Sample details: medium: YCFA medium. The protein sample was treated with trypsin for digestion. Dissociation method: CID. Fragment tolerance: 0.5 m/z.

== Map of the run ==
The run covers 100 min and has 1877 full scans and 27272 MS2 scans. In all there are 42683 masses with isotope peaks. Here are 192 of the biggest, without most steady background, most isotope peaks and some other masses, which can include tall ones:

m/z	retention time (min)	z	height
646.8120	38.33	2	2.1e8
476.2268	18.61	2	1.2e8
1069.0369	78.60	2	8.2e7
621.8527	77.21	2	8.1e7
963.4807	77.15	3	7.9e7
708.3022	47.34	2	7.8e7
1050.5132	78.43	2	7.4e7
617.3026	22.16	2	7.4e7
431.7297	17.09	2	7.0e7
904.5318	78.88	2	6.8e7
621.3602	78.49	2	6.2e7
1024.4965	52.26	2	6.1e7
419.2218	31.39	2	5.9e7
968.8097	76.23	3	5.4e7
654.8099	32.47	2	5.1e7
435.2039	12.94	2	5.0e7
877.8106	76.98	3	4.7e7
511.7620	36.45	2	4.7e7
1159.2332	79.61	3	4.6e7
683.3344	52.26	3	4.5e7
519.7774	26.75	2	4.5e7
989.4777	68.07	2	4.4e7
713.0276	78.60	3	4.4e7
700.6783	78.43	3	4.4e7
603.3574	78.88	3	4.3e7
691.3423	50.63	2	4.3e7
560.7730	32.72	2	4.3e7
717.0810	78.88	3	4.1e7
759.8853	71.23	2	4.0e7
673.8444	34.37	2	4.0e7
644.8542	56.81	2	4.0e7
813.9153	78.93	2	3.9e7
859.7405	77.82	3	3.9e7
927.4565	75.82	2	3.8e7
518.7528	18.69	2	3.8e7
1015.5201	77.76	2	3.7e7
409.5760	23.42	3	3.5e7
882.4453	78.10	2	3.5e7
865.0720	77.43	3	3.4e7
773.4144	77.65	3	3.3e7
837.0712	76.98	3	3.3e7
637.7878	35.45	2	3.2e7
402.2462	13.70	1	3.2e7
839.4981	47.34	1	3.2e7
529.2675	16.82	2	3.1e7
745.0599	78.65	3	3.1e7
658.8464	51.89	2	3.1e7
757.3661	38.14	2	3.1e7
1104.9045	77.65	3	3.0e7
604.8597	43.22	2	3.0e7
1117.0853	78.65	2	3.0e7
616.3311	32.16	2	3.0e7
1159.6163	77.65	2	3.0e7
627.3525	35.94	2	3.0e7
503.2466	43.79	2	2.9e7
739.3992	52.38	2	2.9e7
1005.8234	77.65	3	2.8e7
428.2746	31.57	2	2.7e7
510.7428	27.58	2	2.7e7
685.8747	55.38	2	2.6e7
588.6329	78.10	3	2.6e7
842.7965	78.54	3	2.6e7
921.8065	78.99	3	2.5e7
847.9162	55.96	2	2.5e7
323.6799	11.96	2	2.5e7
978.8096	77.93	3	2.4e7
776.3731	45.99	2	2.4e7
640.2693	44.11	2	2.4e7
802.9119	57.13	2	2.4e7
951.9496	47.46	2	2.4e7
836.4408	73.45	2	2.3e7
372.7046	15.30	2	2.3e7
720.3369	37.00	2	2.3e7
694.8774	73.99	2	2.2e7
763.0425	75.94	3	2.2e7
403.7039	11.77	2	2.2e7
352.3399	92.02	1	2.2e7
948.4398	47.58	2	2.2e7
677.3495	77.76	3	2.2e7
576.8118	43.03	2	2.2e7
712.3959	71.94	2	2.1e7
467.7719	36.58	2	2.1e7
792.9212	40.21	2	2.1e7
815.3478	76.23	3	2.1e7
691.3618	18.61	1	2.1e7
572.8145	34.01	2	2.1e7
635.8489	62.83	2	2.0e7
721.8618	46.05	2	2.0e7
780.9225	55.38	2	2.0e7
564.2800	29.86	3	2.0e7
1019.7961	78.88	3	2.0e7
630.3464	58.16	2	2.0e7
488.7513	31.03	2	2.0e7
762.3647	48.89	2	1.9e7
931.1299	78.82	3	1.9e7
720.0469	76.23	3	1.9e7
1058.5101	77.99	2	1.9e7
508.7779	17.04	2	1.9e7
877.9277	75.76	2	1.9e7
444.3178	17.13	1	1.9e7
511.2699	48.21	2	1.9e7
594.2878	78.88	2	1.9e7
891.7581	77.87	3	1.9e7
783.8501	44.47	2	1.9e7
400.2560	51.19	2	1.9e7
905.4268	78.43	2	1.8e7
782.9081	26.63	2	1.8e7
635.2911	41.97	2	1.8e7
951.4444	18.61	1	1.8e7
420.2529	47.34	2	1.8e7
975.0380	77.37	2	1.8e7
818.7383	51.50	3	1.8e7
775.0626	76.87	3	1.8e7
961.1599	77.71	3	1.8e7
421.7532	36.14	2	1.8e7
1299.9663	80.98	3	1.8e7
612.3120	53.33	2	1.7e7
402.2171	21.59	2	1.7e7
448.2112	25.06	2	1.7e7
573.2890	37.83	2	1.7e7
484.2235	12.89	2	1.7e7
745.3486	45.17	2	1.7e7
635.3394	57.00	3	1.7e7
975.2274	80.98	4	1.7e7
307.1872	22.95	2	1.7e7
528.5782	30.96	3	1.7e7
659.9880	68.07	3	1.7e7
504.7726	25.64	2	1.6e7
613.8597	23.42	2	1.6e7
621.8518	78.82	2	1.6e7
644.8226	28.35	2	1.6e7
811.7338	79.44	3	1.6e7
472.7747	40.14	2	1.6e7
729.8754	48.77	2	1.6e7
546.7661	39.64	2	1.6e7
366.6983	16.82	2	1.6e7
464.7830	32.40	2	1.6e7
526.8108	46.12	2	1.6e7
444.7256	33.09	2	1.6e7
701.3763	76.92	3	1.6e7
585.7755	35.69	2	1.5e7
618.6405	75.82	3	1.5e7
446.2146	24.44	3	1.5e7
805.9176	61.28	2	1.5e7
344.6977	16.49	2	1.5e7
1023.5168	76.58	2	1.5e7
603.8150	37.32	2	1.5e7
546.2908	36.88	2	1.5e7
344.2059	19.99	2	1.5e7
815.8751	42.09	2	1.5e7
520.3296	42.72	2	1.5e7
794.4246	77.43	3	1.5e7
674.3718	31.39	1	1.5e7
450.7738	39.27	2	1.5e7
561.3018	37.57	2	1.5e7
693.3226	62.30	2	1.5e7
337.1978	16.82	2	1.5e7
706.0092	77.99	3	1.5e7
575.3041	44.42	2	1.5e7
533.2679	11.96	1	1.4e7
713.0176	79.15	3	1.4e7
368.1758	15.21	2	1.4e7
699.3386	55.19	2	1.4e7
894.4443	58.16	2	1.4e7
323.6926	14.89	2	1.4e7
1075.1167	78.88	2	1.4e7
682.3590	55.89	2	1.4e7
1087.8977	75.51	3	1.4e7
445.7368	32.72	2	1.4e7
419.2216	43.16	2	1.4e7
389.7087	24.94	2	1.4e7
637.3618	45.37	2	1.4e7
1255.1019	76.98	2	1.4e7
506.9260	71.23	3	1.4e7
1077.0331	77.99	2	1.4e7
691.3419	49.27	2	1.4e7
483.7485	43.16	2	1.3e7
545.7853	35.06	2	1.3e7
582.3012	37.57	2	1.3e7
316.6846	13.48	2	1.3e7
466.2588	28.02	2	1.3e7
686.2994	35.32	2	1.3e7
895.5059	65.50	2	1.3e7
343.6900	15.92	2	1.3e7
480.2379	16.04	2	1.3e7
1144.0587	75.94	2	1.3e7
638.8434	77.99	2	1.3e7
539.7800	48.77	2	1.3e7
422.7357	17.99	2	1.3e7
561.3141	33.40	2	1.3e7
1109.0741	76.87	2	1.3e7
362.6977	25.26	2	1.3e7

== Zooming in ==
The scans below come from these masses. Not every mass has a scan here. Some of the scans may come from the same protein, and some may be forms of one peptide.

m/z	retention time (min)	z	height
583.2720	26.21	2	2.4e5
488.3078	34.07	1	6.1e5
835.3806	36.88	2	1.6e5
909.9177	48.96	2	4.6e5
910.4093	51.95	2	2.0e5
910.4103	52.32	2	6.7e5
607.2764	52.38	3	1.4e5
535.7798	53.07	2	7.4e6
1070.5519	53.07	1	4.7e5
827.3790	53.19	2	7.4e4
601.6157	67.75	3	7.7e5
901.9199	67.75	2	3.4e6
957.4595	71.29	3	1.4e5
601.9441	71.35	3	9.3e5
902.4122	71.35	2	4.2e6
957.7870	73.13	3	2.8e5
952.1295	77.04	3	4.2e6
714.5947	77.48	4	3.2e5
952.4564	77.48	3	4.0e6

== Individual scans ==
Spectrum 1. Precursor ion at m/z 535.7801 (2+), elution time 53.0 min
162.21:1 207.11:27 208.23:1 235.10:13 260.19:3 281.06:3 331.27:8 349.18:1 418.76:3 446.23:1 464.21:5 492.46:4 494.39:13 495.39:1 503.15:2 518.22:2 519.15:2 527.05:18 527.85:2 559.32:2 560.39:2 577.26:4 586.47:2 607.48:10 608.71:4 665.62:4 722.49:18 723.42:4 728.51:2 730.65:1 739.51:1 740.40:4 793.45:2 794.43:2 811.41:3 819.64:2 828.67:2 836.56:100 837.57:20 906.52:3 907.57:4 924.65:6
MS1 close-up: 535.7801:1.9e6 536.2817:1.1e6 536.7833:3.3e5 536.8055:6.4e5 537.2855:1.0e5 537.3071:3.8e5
Ranked matches: {"SFNDLYALK": "99%"}
Peak annotations: 207.11 = a2, 235.10 = b2, 260.19 = y2, 331.27 = y3, 349.18 = b3, 418.76 = y7++, 446.23 = b4-H2O, 464.21 = b4, 492.46 = y8++, 494.39 = y4, 495.39 = y4 13C, 527.05 = precursor-H2O++, 559.32 = b5-H2O, 577.26 = b5, 607.48 = y5, 722.49 = y6, 740.40 = b6, 793.45 = b7-H2O, 811.41 = b7, 836.56 = y7, 837.57 = y7 13C, 906.52 = b8-H2O, 907.57 = b8-NH3, 924.65 = b8

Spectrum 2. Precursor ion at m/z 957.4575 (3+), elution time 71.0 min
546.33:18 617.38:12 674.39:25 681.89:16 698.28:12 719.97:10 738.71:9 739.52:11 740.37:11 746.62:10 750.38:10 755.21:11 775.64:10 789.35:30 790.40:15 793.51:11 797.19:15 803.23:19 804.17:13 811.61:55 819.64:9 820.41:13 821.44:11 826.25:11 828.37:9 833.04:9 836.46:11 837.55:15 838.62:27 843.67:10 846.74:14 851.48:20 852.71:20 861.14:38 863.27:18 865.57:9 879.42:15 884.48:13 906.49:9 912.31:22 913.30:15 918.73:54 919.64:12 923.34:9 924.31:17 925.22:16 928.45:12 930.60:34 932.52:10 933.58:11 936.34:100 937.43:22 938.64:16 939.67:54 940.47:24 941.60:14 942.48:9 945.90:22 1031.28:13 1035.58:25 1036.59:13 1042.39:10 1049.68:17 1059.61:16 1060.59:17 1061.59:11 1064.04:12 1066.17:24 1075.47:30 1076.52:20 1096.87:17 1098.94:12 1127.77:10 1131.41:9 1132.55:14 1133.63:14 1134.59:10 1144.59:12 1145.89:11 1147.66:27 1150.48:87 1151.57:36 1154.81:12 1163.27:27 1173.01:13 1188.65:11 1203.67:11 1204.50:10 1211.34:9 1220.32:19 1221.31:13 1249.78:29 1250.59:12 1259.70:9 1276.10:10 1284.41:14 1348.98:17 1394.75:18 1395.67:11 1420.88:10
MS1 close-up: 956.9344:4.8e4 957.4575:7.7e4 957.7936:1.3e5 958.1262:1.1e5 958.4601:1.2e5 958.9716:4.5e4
Ranked matches: {"SFNDLYALKDQVNLVDVM(ox)DGANGAER": "99%"}
Peak annotations: 546.33 = y5, 617.38 = y6, 674.39 = y7, 740.37 = b6, 755.21 = b13++, 789.35 = y8, 790.40 = y8 13C, 811.61 = b14++ or b7, 861.14 = b15++, 918.73 = b16++, 936.34 = y9, 937.43 = y9 13C, 1035.58 = y10, 1036.59 = y10 13C, 1066.17 = y20++, 1127.77 = b20++, 1147.66 = y21++, 1150.48 = y11, 1151.57 = y11 13C, 1163.27 = b21++, 1220.32 = b22++, 1249.78 = y12, 1250.59 = y12 13C, 1284.41 = b24++, 1348.98 = b25++, 1394.75 = b12, 1395.67 = b12 13C

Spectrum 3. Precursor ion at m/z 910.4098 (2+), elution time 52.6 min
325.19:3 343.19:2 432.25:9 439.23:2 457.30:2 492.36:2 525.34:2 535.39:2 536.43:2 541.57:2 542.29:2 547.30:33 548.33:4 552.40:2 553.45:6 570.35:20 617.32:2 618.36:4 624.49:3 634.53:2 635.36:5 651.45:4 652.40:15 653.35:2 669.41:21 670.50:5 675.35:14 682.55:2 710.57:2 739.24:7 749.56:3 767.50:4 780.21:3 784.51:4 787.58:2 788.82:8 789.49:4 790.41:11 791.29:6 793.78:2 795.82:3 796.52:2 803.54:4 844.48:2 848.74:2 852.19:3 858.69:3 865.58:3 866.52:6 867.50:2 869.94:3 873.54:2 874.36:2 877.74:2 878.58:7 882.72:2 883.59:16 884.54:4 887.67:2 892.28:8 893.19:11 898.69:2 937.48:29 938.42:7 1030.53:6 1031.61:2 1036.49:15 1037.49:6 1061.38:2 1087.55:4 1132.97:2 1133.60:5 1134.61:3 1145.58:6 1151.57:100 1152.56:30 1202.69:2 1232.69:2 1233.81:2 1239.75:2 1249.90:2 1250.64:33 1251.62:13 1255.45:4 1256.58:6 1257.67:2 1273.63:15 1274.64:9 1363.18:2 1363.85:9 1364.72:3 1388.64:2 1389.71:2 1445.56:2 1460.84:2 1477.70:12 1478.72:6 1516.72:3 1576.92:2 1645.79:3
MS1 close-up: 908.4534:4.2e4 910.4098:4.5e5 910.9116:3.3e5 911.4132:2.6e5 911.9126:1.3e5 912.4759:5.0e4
Ranked matches: {"DQVNLVDVM(ox)DGAN(deam)GAER": "98%"}
Peak annotations: 325.19 = b3-H2O, 432.25 = y4, 457.30 = b4, 542.29 = a5, 547.30 = y5, 548.33 = y5 13C, 553.45 = b5-NH3, 570.35 = b5, 618.36 = y6, 651.45 = b6-H2O, 652.40 = b6-NH3, 653.35 = b6-NH3 13C, 669.41 = b6, 670.50 = b6 13C, 675.35 = y7, 682.55 = y13++, 767.50 = b7-NH3, 784.51 = b7, 790.41 = y8, 791.29 = y8 13C, 865.58 = b8-H2O, 866.52 = b8-NH3, 867.50 = b8-NH3 13C, 883.59 = b8, 884.54 = b8 13C, 937.48 = y9, 938.42 = y9 13C, 1030.53 = b9, 1031.61 = b9 13C, 1036.49 = y10, 1037.49 = y10 13C, 1133.60 = y11-H2O, 1134.61 = y11-H2O 13C, 1145.58 = b10, 1151.57 = y11, 1152.56 = y11 13C, 1202.69 = b11, 1250.64 = y12, 1251.62 = y12 13C, 1256.58 = b12-NH3, 1257.67 = b12-NH3 13C, 1273.63 = b12, 1274.64 = b12 13C, 1363.85 = y13, 1364.72 = y13 13C, 1388.64 = b13, 1389.71 = b13 13C, 1477.70 = y14, 1478.72 = y14 13C, 1516.72 = b15, 1645.79 = b16

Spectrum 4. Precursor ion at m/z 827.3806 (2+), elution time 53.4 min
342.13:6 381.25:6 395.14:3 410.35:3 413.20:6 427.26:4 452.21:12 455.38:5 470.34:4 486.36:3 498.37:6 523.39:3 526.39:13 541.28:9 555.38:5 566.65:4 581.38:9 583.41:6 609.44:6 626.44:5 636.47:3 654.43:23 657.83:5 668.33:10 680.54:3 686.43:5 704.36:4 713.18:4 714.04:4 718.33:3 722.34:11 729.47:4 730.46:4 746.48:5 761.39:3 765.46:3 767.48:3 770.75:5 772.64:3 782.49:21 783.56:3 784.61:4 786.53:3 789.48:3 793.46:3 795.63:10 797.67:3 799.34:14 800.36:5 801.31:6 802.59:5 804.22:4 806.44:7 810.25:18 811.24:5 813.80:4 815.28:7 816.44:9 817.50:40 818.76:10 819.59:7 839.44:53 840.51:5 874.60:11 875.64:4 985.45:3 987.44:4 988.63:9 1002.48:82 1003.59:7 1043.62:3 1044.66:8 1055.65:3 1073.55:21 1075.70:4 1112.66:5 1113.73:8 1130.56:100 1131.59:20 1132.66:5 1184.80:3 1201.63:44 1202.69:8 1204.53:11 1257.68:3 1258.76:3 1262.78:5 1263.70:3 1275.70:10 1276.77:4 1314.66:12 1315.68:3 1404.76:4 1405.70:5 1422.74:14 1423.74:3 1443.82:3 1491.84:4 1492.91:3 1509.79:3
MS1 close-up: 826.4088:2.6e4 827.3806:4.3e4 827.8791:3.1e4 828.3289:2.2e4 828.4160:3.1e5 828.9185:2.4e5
Ranked matches: {"YSAAMSGGLSYNYAAK": "80%", "YSAAMGSGLSYNYAAK": "5%"}
The order of two neighbouring residues is in doubt.
Peak annotations for the leading candidate: 452.21 = y4, 583.41 = a6, 668.33 = b7, 729.47 = y6, 799.34 = y7-NH3, 800.36 = y7-NH3 13C, 816.44 = y7, 1043.62 = y10, 1130.56 = y11, 1131.59 = y11 13C, 1314.66 = y13-H2O

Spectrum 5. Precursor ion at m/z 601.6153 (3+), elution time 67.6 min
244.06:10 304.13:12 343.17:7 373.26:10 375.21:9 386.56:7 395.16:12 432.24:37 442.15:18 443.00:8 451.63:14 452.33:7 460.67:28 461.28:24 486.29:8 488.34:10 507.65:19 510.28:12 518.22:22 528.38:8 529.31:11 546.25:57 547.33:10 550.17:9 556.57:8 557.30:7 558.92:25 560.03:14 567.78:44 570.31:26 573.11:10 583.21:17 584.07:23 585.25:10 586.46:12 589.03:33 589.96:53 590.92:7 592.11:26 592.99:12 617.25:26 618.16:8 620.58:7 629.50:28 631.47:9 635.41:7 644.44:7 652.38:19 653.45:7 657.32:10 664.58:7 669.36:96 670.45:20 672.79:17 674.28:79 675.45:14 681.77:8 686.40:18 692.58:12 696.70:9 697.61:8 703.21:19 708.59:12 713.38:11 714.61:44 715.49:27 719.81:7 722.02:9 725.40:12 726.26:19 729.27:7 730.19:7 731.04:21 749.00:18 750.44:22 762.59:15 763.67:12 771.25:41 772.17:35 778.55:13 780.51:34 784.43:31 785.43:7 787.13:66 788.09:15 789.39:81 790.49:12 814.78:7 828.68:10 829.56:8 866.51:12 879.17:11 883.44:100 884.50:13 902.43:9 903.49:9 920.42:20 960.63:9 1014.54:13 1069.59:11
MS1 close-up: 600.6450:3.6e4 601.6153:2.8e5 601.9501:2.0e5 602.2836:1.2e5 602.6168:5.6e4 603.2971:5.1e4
Relative to scan 3, this peptide measures about 16.98 Da lighter. Recurring here: scan 3's b5, b6, b7, b8 and y4. Shifted by that mass: scan 3's y9 to 920.42.
Ranked matches: {"DQVNLVDVMDGANGAER": "99%"}
Peak annotations: 244.06 = b2, 304.13 = y2, 343.17 = b3, 375.21 = y3, 395.16 = y8++, 432.24 = y4, 442.15 = b8++, 460.67 = y9++, 510.28 = y10++, 546.25 = y5, 547.33 = y5 13C, 567.78 = y11++, 570.31 = b5, 617.25 = y6 or y12++, 629.50 = b12++, 652.38 = b6-NH3, 653.45 = b6-NH3 13C, 657.32 = y7-NH3, 669.36 = b6, 670.45 = b6 13C, 674.28 = y7, 675.45 = y7 13C, 686.40 = b13++, 714.61 = b14++, 731.04 = y14++, 750.44 = b15++, 780.51 = y15++, 784.43 = b7, 785.43 = b7 13C, 789.39 = y8, 790.49 = y8 13C, 814.78 = b16++, 883.44 = b8, 884.50 = b8 13C, 920.42 = y9, 1014.54 = b9

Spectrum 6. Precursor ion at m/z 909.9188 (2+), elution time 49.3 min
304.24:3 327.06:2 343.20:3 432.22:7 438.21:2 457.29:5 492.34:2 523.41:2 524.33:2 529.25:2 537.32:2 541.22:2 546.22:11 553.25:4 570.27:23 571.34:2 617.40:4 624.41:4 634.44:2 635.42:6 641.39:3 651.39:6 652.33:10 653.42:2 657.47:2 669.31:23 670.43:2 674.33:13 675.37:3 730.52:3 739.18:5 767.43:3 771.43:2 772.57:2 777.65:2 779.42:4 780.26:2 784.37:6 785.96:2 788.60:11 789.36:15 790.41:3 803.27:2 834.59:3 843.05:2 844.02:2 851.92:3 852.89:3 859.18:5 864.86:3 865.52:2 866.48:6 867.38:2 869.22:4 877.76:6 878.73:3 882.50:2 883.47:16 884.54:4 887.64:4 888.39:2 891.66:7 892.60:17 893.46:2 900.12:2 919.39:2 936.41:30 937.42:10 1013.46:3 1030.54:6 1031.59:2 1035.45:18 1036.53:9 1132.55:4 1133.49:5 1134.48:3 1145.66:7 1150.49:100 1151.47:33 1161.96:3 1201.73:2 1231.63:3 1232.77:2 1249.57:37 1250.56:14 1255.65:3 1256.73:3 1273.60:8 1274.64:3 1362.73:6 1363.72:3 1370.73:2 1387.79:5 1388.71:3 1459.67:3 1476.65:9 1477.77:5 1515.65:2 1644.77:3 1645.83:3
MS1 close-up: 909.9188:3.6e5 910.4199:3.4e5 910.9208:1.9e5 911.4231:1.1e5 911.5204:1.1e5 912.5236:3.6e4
Compared with scan 3, this peptide measures about 0.98 Da lighter. Recurring here: scan 3's b5, b6, b7, b8, b9, b10, b12 and y4.
Ranked matches: {"DQVNLVDVM(ox)DGANGAER": "99%"}
Peak annotations: 304.24 = y2, 343.20 = b3, 432.22 = y4, 457.29 = b4, 529.25 = y5-NH3, 546.22 = y5, 553.25 = b5-NH3, 570.27 = b5, 571.34 = b5 13C, 617.40 = y6, 641.39 = a6, 651.39 = b6-H2O, 652.33 = b6-NH3, 653.42 = b6-NH3 13C, 669.31 = b6, 670.43 = b6 13C, 674.33 = y7, 675.37 = y7 13C, 767.43 = b7-NH3, 771.43 = y8-H2O, 784.37 = b7, 788.60 = y15++, 789.36 = y8, 790.41 = y8 13C, 865.52 = b8-H2O, 866.48 = b8-NH3, 867.38 = b8-NH3 13C, 883.47 = b8, 884.54 = b8 13C, 919.39 = y9-NH3, 936.41 = y9, 937.42 = y9 13C, 1013.46 = b9-NH3, 1030.54 = b9, 1031.59 = b9 13C, 1035.45 = y10, 1036.53 = y10 13C, 1132.55 = y11-H2O, 1133.49 = y11-NH3, 1134.48 = y11-NH3 13C, 1145.66 = b10, 1150.49 = y11, 1151.47 = y11 13C, 1231.63 = y12-H2O, 1232.77 = y12-H2O 13C, 1249.57 = y12, 1250.56 = y12 13C, 1255.65 = b12-H2O, 1256.73 = b12-H2O 13C, 1273.60 = b12, 1274.64 = b12 13C, 1362.73 = y13, 1363.72 = y13 13C, 1459.67 = y14-NH3, 1476.65 = y14, 1477.77 = y14 13C, 1515.65 = b15, 1644.77 = b16, 1645.83 = b16 13C

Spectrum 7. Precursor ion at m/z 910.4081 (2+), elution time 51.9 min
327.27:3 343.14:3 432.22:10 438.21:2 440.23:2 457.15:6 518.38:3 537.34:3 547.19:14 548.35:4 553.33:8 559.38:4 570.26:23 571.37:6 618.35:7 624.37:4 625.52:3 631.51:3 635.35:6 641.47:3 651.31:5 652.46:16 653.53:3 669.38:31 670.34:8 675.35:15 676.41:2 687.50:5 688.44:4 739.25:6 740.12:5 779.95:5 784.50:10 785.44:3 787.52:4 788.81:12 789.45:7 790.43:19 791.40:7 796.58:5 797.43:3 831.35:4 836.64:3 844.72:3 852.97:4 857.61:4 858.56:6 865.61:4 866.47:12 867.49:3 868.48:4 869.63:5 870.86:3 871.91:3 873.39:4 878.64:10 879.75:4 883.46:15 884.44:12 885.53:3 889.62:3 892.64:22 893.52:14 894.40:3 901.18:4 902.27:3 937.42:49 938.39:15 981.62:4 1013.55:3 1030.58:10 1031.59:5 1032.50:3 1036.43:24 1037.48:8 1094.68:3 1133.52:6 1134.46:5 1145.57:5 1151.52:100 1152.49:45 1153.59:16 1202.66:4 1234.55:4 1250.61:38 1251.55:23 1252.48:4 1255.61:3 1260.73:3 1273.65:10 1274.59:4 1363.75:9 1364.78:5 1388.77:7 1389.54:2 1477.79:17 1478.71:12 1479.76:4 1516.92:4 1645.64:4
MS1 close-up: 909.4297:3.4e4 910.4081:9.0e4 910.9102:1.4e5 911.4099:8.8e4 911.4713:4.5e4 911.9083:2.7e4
Same precursor as scan 3. Recurring here: scan 3's y7, y8, y9, y10, y11, y12, y13 and y14.
Ranked matches: {"DQVNLVDVM(ox)DGAN(deam)GAER": "99%"}
Peak annotations: 343.14 = b3, 432.22 = y4, 440.23 = b4-NH3, 547.19 = y5, 548.35 = y5 13C, 553.33 = b5-NH3, 570.26 = b5, 571.37 = b5 13C, 618.35 = y6, 641.47 = a6, 651.31 = b6-H2O, 652.46 = b6-NH3, 653.53 = b6-NH3 13C, 669.38 = b6, 670.34 = b6 13C, 675.35 = y7, 676.41 = y7 13C, 784.50 = b7, 785.44 = b7 13C, 788.81 = y15++, 790.43 = y8, 791.40 = y8 13C, 852.97 = y16++, 866.47 = b8-NH3, 867.49 = b8-NH3 13C, 883.46 = b8, 937.42 = y9, 938.39 = y9 13C, 1013.55 = b9-NH3, 1030.58 = b9, 1031.59 = b9 13C, 1036.43 = y10, 1037.48 = y10 13C, 1133.52 = y11-H2O, 1145.57 = b10, 1151.52 = y11, 1152.49 = y11 13C, 1202.66 = b11, 1250.61 = y12, 1251.55 = y12 13C, 1255.61 = b12-H2O, 1273.65 = b12, 1274.59 = b12 13C, 1363.75 = y13, 1364.78 = y13 13C, 1388.77 = b13, 1477.79 = y14, 1478.71 = y14 13C

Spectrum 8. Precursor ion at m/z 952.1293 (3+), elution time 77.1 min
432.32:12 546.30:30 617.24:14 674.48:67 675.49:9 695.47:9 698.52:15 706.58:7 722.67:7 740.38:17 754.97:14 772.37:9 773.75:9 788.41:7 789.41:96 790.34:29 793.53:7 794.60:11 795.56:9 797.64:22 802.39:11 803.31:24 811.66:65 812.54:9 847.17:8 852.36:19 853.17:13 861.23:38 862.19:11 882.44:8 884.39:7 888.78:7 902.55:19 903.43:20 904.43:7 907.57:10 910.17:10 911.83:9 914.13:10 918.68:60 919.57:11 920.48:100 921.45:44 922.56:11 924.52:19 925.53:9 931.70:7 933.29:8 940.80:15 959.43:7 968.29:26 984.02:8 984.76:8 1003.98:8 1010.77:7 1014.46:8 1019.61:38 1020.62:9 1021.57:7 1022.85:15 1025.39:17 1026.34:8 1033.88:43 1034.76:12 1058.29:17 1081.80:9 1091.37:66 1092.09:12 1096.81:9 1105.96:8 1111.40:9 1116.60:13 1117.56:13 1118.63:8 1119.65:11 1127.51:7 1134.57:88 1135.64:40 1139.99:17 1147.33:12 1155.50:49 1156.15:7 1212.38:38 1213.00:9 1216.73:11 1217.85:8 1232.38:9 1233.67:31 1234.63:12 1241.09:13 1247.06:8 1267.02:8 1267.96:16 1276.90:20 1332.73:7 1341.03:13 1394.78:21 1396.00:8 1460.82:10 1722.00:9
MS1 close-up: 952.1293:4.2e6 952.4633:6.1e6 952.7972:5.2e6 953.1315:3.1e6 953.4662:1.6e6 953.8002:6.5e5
Against scan 2, this peptide measures about 15.98 Da lighter. The peaks in common include that scan's b6, b12, b13++, b15++, b16++, y5, y7 and y8. Moved by the same mass, divided by the ion's charge: scan 2's b20++ to 1119.65, b21++ to 1155.50, b22++ to 1212.38, b25++ to 1341.03, y9 to 920.48.
Ranked matches: {"SFNDLYALKDQVNLVDVMDGANGAER": "99%"}
Peak annotations: 432.32 = y4, 546.30 = y5, 617.24 = y6 or y12++, 674.48 = y7, 675.49 = y7 13C, 740.38 = b6, 754.97 = b13++, 772.37 = y8-NH3, 789.41 = y8, 790.34 = y8 13C, 793.53 = b7-H2O, 811.66 = b14++, 861.23 = b15++, 903.43 = y9-NH3, 904.43 = y9-NH3 13C, 918.68 = b16++, 920.48 = y9, 921.45 = y9 13C, 924.52 = b8, 925.53 = b8 13C, 968.29 = b17++, 1019.61 = y10, 1020.62 = y10 13C, 1022.85 = y19++, 1033.88 = b18++, 1058.29 = y20++, 1091.37 = b19++, 1116.60 = y11-H2O, 1119.65 = b20++, 1134.57 = y11, 1135.64 = y11 13C, 1139.99 = y21++, 1155.50 = b21++, 1212.38 = b22++, 1233.67 = y12, 1234.63 = y12 13C, 1341.03 = b25++, 1394.78 = b12, 1460.82 = y14

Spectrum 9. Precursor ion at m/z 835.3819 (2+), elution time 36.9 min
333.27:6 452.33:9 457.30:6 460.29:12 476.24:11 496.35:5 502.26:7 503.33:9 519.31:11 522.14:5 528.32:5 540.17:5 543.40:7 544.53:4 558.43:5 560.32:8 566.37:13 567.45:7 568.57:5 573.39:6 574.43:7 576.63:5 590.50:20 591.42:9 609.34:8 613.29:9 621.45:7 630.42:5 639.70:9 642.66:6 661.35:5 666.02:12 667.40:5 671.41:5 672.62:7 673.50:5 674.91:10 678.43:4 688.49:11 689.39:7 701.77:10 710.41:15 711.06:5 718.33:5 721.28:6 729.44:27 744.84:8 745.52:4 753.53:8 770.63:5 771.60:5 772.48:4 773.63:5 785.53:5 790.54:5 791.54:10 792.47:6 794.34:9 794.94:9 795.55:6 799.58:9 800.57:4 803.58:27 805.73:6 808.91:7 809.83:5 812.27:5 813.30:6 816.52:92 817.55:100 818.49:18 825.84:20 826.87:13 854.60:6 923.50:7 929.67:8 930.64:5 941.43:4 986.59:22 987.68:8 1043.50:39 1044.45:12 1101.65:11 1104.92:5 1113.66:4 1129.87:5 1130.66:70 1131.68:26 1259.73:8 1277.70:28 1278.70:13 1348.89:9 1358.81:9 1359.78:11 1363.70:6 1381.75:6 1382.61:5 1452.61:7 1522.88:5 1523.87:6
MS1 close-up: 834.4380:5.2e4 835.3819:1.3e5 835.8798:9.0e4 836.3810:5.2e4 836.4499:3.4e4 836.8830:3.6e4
Ranked matches: {"YSAAM(ox)SGGLSYNYAAK": "99%"}
Peak annotations: 452.33 = y4, 566.37 = y5, 609.34 = b6-H2O, 639.70 = y12++, 666.02 = y13-H2O++, 674.91 = y13++, 710.41 = y14++, 729.44 = y6, 816.52 = y7, 854.60 = b9, 923.50 = b10-H2O, 929.67 = y8, 930.64 = y8 13C, 941.43 = b10, 986.59 = y9, 987.68 = y9 13C, 1043.50 = y10, 1044.45 = y10 13C, 1113.66 = y11-NH3, 1130.66 = y11, 1131.68 = y11 13C, 1259.73 = y12-H2O, 1277.70 = y12, 1278.70 = y12 13C, 1363.70 = b13-H2O, 1381.75 = b13, 1382.61 = b13 13C, 1452.61 = b14, 1523.87 = b15

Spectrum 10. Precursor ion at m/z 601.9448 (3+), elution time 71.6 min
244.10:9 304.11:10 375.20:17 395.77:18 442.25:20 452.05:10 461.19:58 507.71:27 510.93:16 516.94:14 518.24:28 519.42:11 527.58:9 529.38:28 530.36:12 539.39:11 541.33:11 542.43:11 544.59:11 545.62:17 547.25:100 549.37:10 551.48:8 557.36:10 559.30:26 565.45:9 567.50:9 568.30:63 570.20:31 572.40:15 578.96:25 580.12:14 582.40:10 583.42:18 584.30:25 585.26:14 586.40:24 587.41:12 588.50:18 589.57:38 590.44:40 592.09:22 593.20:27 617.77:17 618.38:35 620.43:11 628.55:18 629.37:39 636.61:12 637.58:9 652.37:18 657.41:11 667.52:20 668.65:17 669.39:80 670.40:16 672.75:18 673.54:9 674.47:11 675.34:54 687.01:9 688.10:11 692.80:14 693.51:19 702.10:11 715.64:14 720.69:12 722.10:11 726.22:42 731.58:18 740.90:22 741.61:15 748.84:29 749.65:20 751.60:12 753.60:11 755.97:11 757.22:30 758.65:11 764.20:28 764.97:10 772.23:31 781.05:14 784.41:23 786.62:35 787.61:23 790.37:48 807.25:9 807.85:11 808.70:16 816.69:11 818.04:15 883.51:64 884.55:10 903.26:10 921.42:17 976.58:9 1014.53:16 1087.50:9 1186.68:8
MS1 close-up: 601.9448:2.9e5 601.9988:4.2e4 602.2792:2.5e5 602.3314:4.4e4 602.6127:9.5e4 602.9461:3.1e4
Compared with scan 5, this peptide measures about 0.99 Da heavier. Shared peaks include that scan's b6, b7, b8, b8++, b9, b12++, y2 and y3.
Ranked matches: {"DQVNLVDVMDGAN(deam)GAER": "98%"}
Peak annotations: 244.10 = b2, 304.11 = y2, 375.20 = y3, 395.77 = y8++, 442.25 = b8++, 461.19 = y9++, 510.93 = y10++, 547.25 = y5, 565.45 = b10++, 568.30 = y11++, 570.20 = b5, 617.77 = y12++, 618.38 = y6, 629.37 = b12++, 652.37 = b6-NH3, 669.39 = b6, 670.40 = b6 13C, 674.47 = y13++, 675.34 = y7, 687.01 = b13++, 715.64 = b14++, 731.58 = y14++, 781.05 = y15++, 784.41 = b7, 790.37 = y8, 883.51 = b8, 884.55 = b8 13C, 921.42 = y9, 1014.53 = b9

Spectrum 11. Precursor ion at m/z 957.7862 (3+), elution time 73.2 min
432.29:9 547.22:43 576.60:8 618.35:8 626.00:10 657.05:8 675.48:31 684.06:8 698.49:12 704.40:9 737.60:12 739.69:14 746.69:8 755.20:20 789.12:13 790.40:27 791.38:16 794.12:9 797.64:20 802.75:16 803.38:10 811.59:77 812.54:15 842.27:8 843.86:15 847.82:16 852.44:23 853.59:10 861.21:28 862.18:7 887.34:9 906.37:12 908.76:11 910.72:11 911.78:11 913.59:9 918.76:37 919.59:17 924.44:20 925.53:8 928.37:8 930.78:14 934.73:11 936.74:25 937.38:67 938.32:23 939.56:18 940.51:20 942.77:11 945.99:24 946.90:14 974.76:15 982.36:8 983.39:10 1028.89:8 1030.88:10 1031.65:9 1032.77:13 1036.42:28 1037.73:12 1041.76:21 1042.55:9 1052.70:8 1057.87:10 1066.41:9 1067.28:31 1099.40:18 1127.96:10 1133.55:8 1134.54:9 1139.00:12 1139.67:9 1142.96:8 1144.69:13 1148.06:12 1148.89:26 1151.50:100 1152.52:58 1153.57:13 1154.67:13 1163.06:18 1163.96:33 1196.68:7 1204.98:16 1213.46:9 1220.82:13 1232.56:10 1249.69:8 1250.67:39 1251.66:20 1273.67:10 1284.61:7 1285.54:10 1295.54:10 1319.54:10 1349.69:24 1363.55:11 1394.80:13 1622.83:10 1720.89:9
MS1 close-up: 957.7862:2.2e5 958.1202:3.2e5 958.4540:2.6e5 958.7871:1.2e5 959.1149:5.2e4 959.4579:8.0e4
Compared with scan 2, the neutral mass is about 0.99 Da heavier. Recurring here: that scan's b13++, b15++, b16++, b20++, b21++, b24++, y20++ and y21++.
Ranked matches: {"SFNDLYALKDQVNLVDVM(ox)DGAN(deam)GAER": "98%"}
Peak annotations: 432.29 = y4, 547.22 = y5, 618.35 = y6, 626.00 = y12++, 675.48 = y7, 739.69 = y14++, 755.20 = b13++, 789.12 = y15++, 790.40 = y8, 791.38 = y8 13C, 811.59 = b14++ or b7, 861.21 = b15++, 906.37 = b8-H2O, 910.72 = y17++, 918.76 = b16++, 924.44 = b8, 925.53 = b8 13C, 937.38 = y9, 938.32 = y9 13C, 974.76 = y18++, 1036.42 = y10, 1041.76 = b18++, 1052.70 = b9, 1066.41 = y20++, 1099.40 = b19++, 1127.96 = b20++, 1133.55 = y11-H2O, 1148.06 = y21++, 1151.50 = y11, 1152.52 = y11 13C, 1163.06 = b21++, 1204.98 = y22++, 1220.82 = b22++, 1232.56 = y12-H2O, 1250.67 = y12, 1251.66 = y12 13C, 1284.61 = b24++, 1295.54 = b11, 1319.54 = y24++, 1363.55 = y13, 1394.80 = b12, 1720.89 = b15

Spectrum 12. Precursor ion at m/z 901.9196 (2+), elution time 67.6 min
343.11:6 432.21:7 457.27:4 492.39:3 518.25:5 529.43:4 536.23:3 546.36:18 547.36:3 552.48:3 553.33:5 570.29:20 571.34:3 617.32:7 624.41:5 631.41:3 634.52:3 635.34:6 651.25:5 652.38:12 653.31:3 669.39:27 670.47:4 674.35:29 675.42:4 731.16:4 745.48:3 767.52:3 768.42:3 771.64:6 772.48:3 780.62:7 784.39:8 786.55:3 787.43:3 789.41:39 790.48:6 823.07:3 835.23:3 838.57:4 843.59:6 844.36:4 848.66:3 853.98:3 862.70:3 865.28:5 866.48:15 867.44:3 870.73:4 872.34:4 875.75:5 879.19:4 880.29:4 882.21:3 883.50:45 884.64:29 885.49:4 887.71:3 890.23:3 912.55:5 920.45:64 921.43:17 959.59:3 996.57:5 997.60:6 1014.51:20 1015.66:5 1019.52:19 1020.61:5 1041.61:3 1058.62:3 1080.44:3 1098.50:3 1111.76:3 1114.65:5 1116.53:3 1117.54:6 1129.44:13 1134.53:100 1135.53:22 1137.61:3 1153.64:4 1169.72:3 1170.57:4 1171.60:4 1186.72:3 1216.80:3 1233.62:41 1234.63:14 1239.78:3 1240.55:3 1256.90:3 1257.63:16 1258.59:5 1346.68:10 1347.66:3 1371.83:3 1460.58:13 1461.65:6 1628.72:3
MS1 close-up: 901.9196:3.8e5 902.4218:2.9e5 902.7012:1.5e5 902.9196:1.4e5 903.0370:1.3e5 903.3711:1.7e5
Same neutral mass as scan 5, in a different charge state and at about the same time. Recurring here: that scan's b7, b8, b9, y4, y5, y7, y8 and y9.
Ranked matches: {"DQVNLVDVMDGANGAER": "99%"}
Peak annotations: 343.11 = b3, 432.21 = y4, 457.27 = b4, 546.36 = y5, 547.36 = y5 13C, 553.33 = b5-NH3, 570.29 = b5, 571.34 = b5 13C, 617.32 = y6, 652.38 = b6-NH3, 653.31 = b6-NH3 13C, 669.39 = b6, 670.47 = b6 13C, 674.35 = y7, 675.42 = y7 13C, 767.52 = b7-NH3, 784.39 = b7, 789.41 = y8, 790.48 = y8 13C, 866.48 = b8-NH3, 867.44 = b8-NH3 13C, 883.50 = b8, 884.64 = b8 13C, 920.45 = y9, 921.43 = y9 13C, 996.57 = b9-H2O, 997.60 = b9-NH3, 1014.51 = b9, 1015.66 = b9 13C, 1019.52 = y10, 1020.61 = y10 13C, 1116.53 = y11-H2O, 1117.54 = y11-NH3, 1129.44 = b10, 1134.53 = y11, 1135.53 = y11 13C, 1186.72 = b11, 1233.62 = y12, 1234.63 = y12 13C, 1240.55 = b12-NH3, 1257.63 = b12, 1258.59 = b12 13C, 1346.68 = y13, 1347.66 = y13 13C, 1460.58 = y14, 1461.65 = y14 13C, 1628.72 = b16

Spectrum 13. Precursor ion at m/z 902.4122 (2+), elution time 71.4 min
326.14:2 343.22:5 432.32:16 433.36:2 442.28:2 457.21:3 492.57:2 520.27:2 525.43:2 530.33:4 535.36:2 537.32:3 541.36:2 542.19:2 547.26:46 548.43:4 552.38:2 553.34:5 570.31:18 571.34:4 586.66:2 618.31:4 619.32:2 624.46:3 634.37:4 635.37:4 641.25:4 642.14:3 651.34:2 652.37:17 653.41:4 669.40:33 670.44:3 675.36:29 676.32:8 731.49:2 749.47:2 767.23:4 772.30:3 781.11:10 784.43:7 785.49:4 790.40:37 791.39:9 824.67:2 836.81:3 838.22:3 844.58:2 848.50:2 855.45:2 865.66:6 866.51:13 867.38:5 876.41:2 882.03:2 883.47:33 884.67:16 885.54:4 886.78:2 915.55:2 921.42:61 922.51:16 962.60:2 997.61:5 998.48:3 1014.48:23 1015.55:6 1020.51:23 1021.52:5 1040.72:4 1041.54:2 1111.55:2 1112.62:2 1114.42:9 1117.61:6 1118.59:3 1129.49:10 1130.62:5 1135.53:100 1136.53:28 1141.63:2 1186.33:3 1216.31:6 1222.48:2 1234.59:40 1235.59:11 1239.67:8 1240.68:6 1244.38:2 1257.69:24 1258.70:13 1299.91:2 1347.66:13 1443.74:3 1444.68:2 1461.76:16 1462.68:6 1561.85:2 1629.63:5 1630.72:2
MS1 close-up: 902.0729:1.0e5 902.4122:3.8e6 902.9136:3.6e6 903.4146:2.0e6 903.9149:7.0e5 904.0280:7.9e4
The same neutral mass as scan 10, at another charge and at about the same time. Recurring here: scan 10's b8, b9, y5, y6, y7, y8, y9 and y15++.
Ranked matches: {"DQVNLVDVMDGAN(deam)GAER": "90%"}
Peak annotations: 326.14 = b3-NH3, 343.22 = b3, 432.32 = y4, 433.36 = y4 13C, 457.21 = b4, 530.33 = y5-NH3, 547.26 = y5, 548.43 = y5 13C, 552.38 = b5-H2O, 553.34 = b5-NH3, 570.31 = b5, 571.34 = b5 13C, 618.31 = y6, 619.32 = y6 13C, 651.34 = b6-H2O, 652.37 = b6-NH3, 653.41 = b6-NH3 13C, 669.40 = b6, 670.44 = b6 13C, 675.36 = y7, 676.32 = y7 13C, 781.11 = y15++, 784.43 = b7, 785.49 = b7 13C, 790.40 = y8, 791.39 = y8 13C, 866.51 = b8-NH3, 867.38 = b8-NH3 13C, 883.47 = b8, 884.67 = b8 13C, 921.42 = y9, 922.51 = y9 13C, 997.61 = b9-NH3, 998.48 = b9-NH3 13C, 1014.48 = b9, 1015.55 = b9 13C, 1020.51 = y10, 1021.52 = y10 13C, 1111.55 = b10-H2O, 1129.49 = b10, 1130.62 = b10 13C, 1135.53 = y11, 1136.53 = y11 13C, 1234.59 = y12, 1235.59 = y12 13C, 1239.67 = b12-H2O, 1257.69 = b12, 1258.70 = b12 13C, 1347.66 = y13, 1443.74 = y14-H2O, 1461.76 = y14, 1462.68 = y14 13C, 1629.63 = b16, 1630.72 = b16 13C

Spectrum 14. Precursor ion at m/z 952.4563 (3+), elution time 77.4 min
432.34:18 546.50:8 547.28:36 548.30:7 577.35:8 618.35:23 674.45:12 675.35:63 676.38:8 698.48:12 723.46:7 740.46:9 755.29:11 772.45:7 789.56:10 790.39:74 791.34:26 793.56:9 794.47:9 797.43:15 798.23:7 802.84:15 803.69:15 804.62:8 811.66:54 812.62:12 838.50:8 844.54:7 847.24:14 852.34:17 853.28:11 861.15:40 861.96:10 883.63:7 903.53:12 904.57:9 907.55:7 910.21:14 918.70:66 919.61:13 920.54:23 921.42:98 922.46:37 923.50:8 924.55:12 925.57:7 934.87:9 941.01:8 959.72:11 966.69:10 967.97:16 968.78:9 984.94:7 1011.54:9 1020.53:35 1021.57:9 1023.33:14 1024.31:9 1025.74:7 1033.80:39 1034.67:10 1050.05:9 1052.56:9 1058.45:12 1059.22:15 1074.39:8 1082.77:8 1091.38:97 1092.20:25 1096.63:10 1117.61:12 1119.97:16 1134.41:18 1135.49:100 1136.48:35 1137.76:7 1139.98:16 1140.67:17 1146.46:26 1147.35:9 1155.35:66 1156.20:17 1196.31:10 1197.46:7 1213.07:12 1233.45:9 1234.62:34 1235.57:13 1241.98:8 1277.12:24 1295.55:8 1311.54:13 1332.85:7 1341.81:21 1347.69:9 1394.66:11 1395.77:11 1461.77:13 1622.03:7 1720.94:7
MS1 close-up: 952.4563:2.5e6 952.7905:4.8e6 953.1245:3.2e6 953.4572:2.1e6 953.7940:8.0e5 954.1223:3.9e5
Relative to scan 8, this peptide measures about 0.98 Da heavier. Recurring here: that scan's b17++, b18++, b19++, b21++, y4, y19++, y20++ and y21++.
Ranked matches: {"SFNDLYALKDQVNLVDVMDGAN(deam)GAER": "95%"}
Peak annotations: 432.34 = y4, 547.28 = y5, 548.30 = y5 13C, 577.35 = b5, 618.35 = y6, 674.45 = y13++, 675.35 = y7, 676.38 = y7 13C, 740.46 = b6, 790.39 = y8, 791.34 = y8 13C, 811.66 = b14++, 861.15 = b15++, 907.55 = b8-NH3, 918.70 = b16++, 921.42 = y9, 922.46 = y9 13C, 924.55 = b8, 925.57 = b8 13C, 966.69 = y18++, 967.97 = b17++, 1020.53 = y10, 1021.57 = y10 13C, 1023.33 = y19++, 1033.80 = b18++, 1052.56 = b9, 1058.45 = y20++, 1091.38 = b19++, 1135.49 = y11, 1136.48 = y11 13C, 1139.98 = y21++, 1155.35 = b21++, 1234.62 = y12, 1235.57 = y12 13C, 1347.69 = y13, 1394.66 = b12, 1395.77 = b12 13C, 1461.77 = y14, 1622.03 = b14, 1720.94 = b15

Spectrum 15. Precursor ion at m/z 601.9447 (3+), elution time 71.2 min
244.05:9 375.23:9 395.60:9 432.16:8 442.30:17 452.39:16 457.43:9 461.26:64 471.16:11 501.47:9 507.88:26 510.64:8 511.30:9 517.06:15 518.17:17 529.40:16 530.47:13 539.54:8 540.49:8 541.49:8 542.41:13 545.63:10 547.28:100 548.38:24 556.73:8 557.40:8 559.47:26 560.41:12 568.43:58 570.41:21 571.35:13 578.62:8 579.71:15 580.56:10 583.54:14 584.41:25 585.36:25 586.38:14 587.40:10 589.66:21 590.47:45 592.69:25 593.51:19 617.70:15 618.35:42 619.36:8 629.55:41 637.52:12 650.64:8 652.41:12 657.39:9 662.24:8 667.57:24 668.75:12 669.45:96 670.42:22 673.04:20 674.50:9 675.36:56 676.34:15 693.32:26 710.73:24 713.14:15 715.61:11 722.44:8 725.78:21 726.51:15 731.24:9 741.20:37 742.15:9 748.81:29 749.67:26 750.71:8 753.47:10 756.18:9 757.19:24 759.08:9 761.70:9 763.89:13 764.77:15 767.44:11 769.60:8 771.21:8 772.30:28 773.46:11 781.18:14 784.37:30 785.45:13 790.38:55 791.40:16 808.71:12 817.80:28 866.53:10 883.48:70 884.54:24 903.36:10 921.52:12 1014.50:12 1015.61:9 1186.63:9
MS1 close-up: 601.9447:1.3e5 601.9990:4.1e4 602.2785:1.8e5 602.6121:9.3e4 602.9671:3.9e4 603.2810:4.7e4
Same precursor as scan 10 and at about the same time. The peaks in common include that scan's y5, y6, y7, y8, y9++, y11++, y13++ and y15++.
Ranked matches: {"DQVNLVDVMDGAN(deam)GAER": "99%"}
Peak annotations: 244.05 = b2, 375.23 = y3, 432.16 = y4, 442.30 = b8++, 461.26 = y9++, 507.88 = b9++, 547.28 = y5, 548.38 = y5 13C, 568.43 = y11++, 570.41 = b5, 618.35 = y6, 619.36 = y6 13C, 629.55 = b12++, 652.41 = b6-NH3, 657.39 = y7-H2O, 669.45 = b6, 670.42 = b6 13C, 674.50 = y13++, 675.36 = y7, 676.34 = y7 13C, 715.61 = b14++, 767.44 = b7-NH3, 781.18 = y15++, 784.37 = b7, 785.45 = b7 13C, 790.38 = y8, 791.40 = y8 13C, 883.48 = b8, 884.54 = b8 13C, 1014.50 = b9, 1015.61 = b9 13C, 1186.63 = b11

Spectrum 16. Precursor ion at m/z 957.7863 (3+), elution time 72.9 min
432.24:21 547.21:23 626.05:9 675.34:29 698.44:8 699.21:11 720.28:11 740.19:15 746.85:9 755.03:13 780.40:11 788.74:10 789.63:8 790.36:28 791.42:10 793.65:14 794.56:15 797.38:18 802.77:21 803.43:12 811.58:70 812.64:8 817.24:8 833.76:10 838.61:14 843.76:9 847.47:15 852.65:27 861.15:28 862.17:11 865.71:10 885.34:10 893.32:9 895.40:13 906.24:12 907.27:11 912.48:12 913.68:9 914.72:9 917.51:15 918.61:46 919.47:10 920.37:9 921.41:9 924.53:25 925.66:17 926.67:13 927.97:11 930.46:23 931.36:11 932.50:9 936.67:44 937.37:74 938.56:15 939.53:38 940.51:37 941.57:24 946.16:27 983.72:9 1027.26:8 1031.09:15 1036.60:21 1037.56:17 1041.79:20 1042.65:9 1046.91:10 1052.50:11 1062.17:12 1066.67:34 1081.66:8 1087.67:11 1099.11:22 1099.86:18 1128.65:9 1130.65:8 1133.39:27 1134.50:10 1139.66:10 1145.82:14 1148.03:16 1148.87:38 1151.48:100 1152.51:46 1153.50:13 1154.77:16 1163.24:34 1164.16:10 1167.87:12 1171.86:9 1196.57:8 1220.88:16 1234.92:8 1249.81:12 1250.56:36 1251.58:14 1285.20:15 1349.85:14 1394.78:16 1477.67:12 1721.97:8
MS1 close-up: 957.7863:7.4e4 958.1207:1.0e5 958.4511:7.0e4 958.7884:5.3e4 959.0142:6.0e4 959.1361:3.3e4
The same precursor as scan 11 and at about the same time. Shared peaks include scan 11's y7, y8, y9, y10, y11, y12, y20++ and y21++.
Ranked matches: {"SFNDLYALKDQVNLVDVM(ox)DGAN(deam)GAER": "98%"}
Peak annotations: 432.24 = y4, 547.21 = y5, 675.34 = y7, 755.03 = b13++, 790.36 = y8, 791.42 = y8 13C, 811.58 = b14++, 861.15 = b15++, 918.61 = b16++, 924.53 = b8, 925.66 = b8 13C, 937.37 = y9, 938.56 = y9 13C, 1031.09 = y19++, 1036.60 = y10, 1037.56 = y10 13C, 1041.79 = b18++, 1052.50 = b9, 1066.67 = y20++, 1099.11 = b19++, 1148.03 = y21++, 1151.48 = y11, 1152.51 = y11 13C, 1163.24 = b21++, 1220.88 = b22++, 1250.56 = y12, 1251.58 = y12 13C, 1394.78 = b12, 1477.67 = y14

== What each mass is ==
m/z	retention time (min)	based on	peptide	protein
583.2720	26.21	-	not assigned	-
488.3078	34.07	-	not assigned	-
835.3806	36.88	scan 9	YSAAM(ox)SGGLSYNYAAK	pgi
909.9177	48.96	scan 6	DQVNLVDVM(ox)DGANGAER	pgi
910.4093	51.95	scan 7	DQVNLVDVM(ox)DGAN(deam)GAER	pgi
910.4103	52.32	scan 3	DQVNLVDVM(ox)DGAN(deam)GAER	pgi
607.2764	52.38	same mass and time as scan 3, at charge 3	DQVNLVDVM(ox)DGAN(deam)GAER	pgi
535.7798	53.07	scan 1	SFNDLYALK	pgi
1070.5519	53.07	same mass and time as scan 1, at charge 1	SFNDLYALK	pgi
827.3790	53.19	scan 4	YSAAMSGGLSYNYAAK (uncertain)	pgi, if the peptide is right
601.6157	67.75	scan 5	DQVNLVDVMDGANGAER	pgi
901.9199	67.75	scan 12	DQVNLVDVMDGANGAER	pgi
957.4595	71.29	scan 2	SFNDLYALKDQVNLVDVM(ox)DGANGAER	pgi
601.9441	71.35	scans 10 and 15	DQVNLVDVMDGAN(deam)GAER	pgi
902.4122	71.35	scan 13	DQVNLVDVMDGAN(deam)GAER	pgi
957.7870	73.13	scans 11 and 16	SFNDLYALKDQVNLVDVM(ox)DGAN(deam)GAER	pgi
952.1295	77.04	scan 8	SFNDLYALKDQVNLVDVMDGANGAER	pgi
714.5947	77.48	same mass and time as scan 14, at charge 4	SFNDLYALKDQVNLVDVMDGAN(deam)GAER	pgi
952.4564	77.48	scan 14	SFNDLYALKDQVNLVDVMDGAN(deam)GAER	pgi

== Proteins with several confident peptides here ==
- Scans 1, 2, 3, 5, 6, 7, 8, 9, 10, 11, 12, 13, 14, 15 and 16: 4 peptides of Glucose-6-phosphate isomerase (pgi, A0A1M5WR47, Butyrivibrio fibrisolvens). These scans cover residues 12-37 and 41-56 of its 527 residues. Scan 4 may belong here too.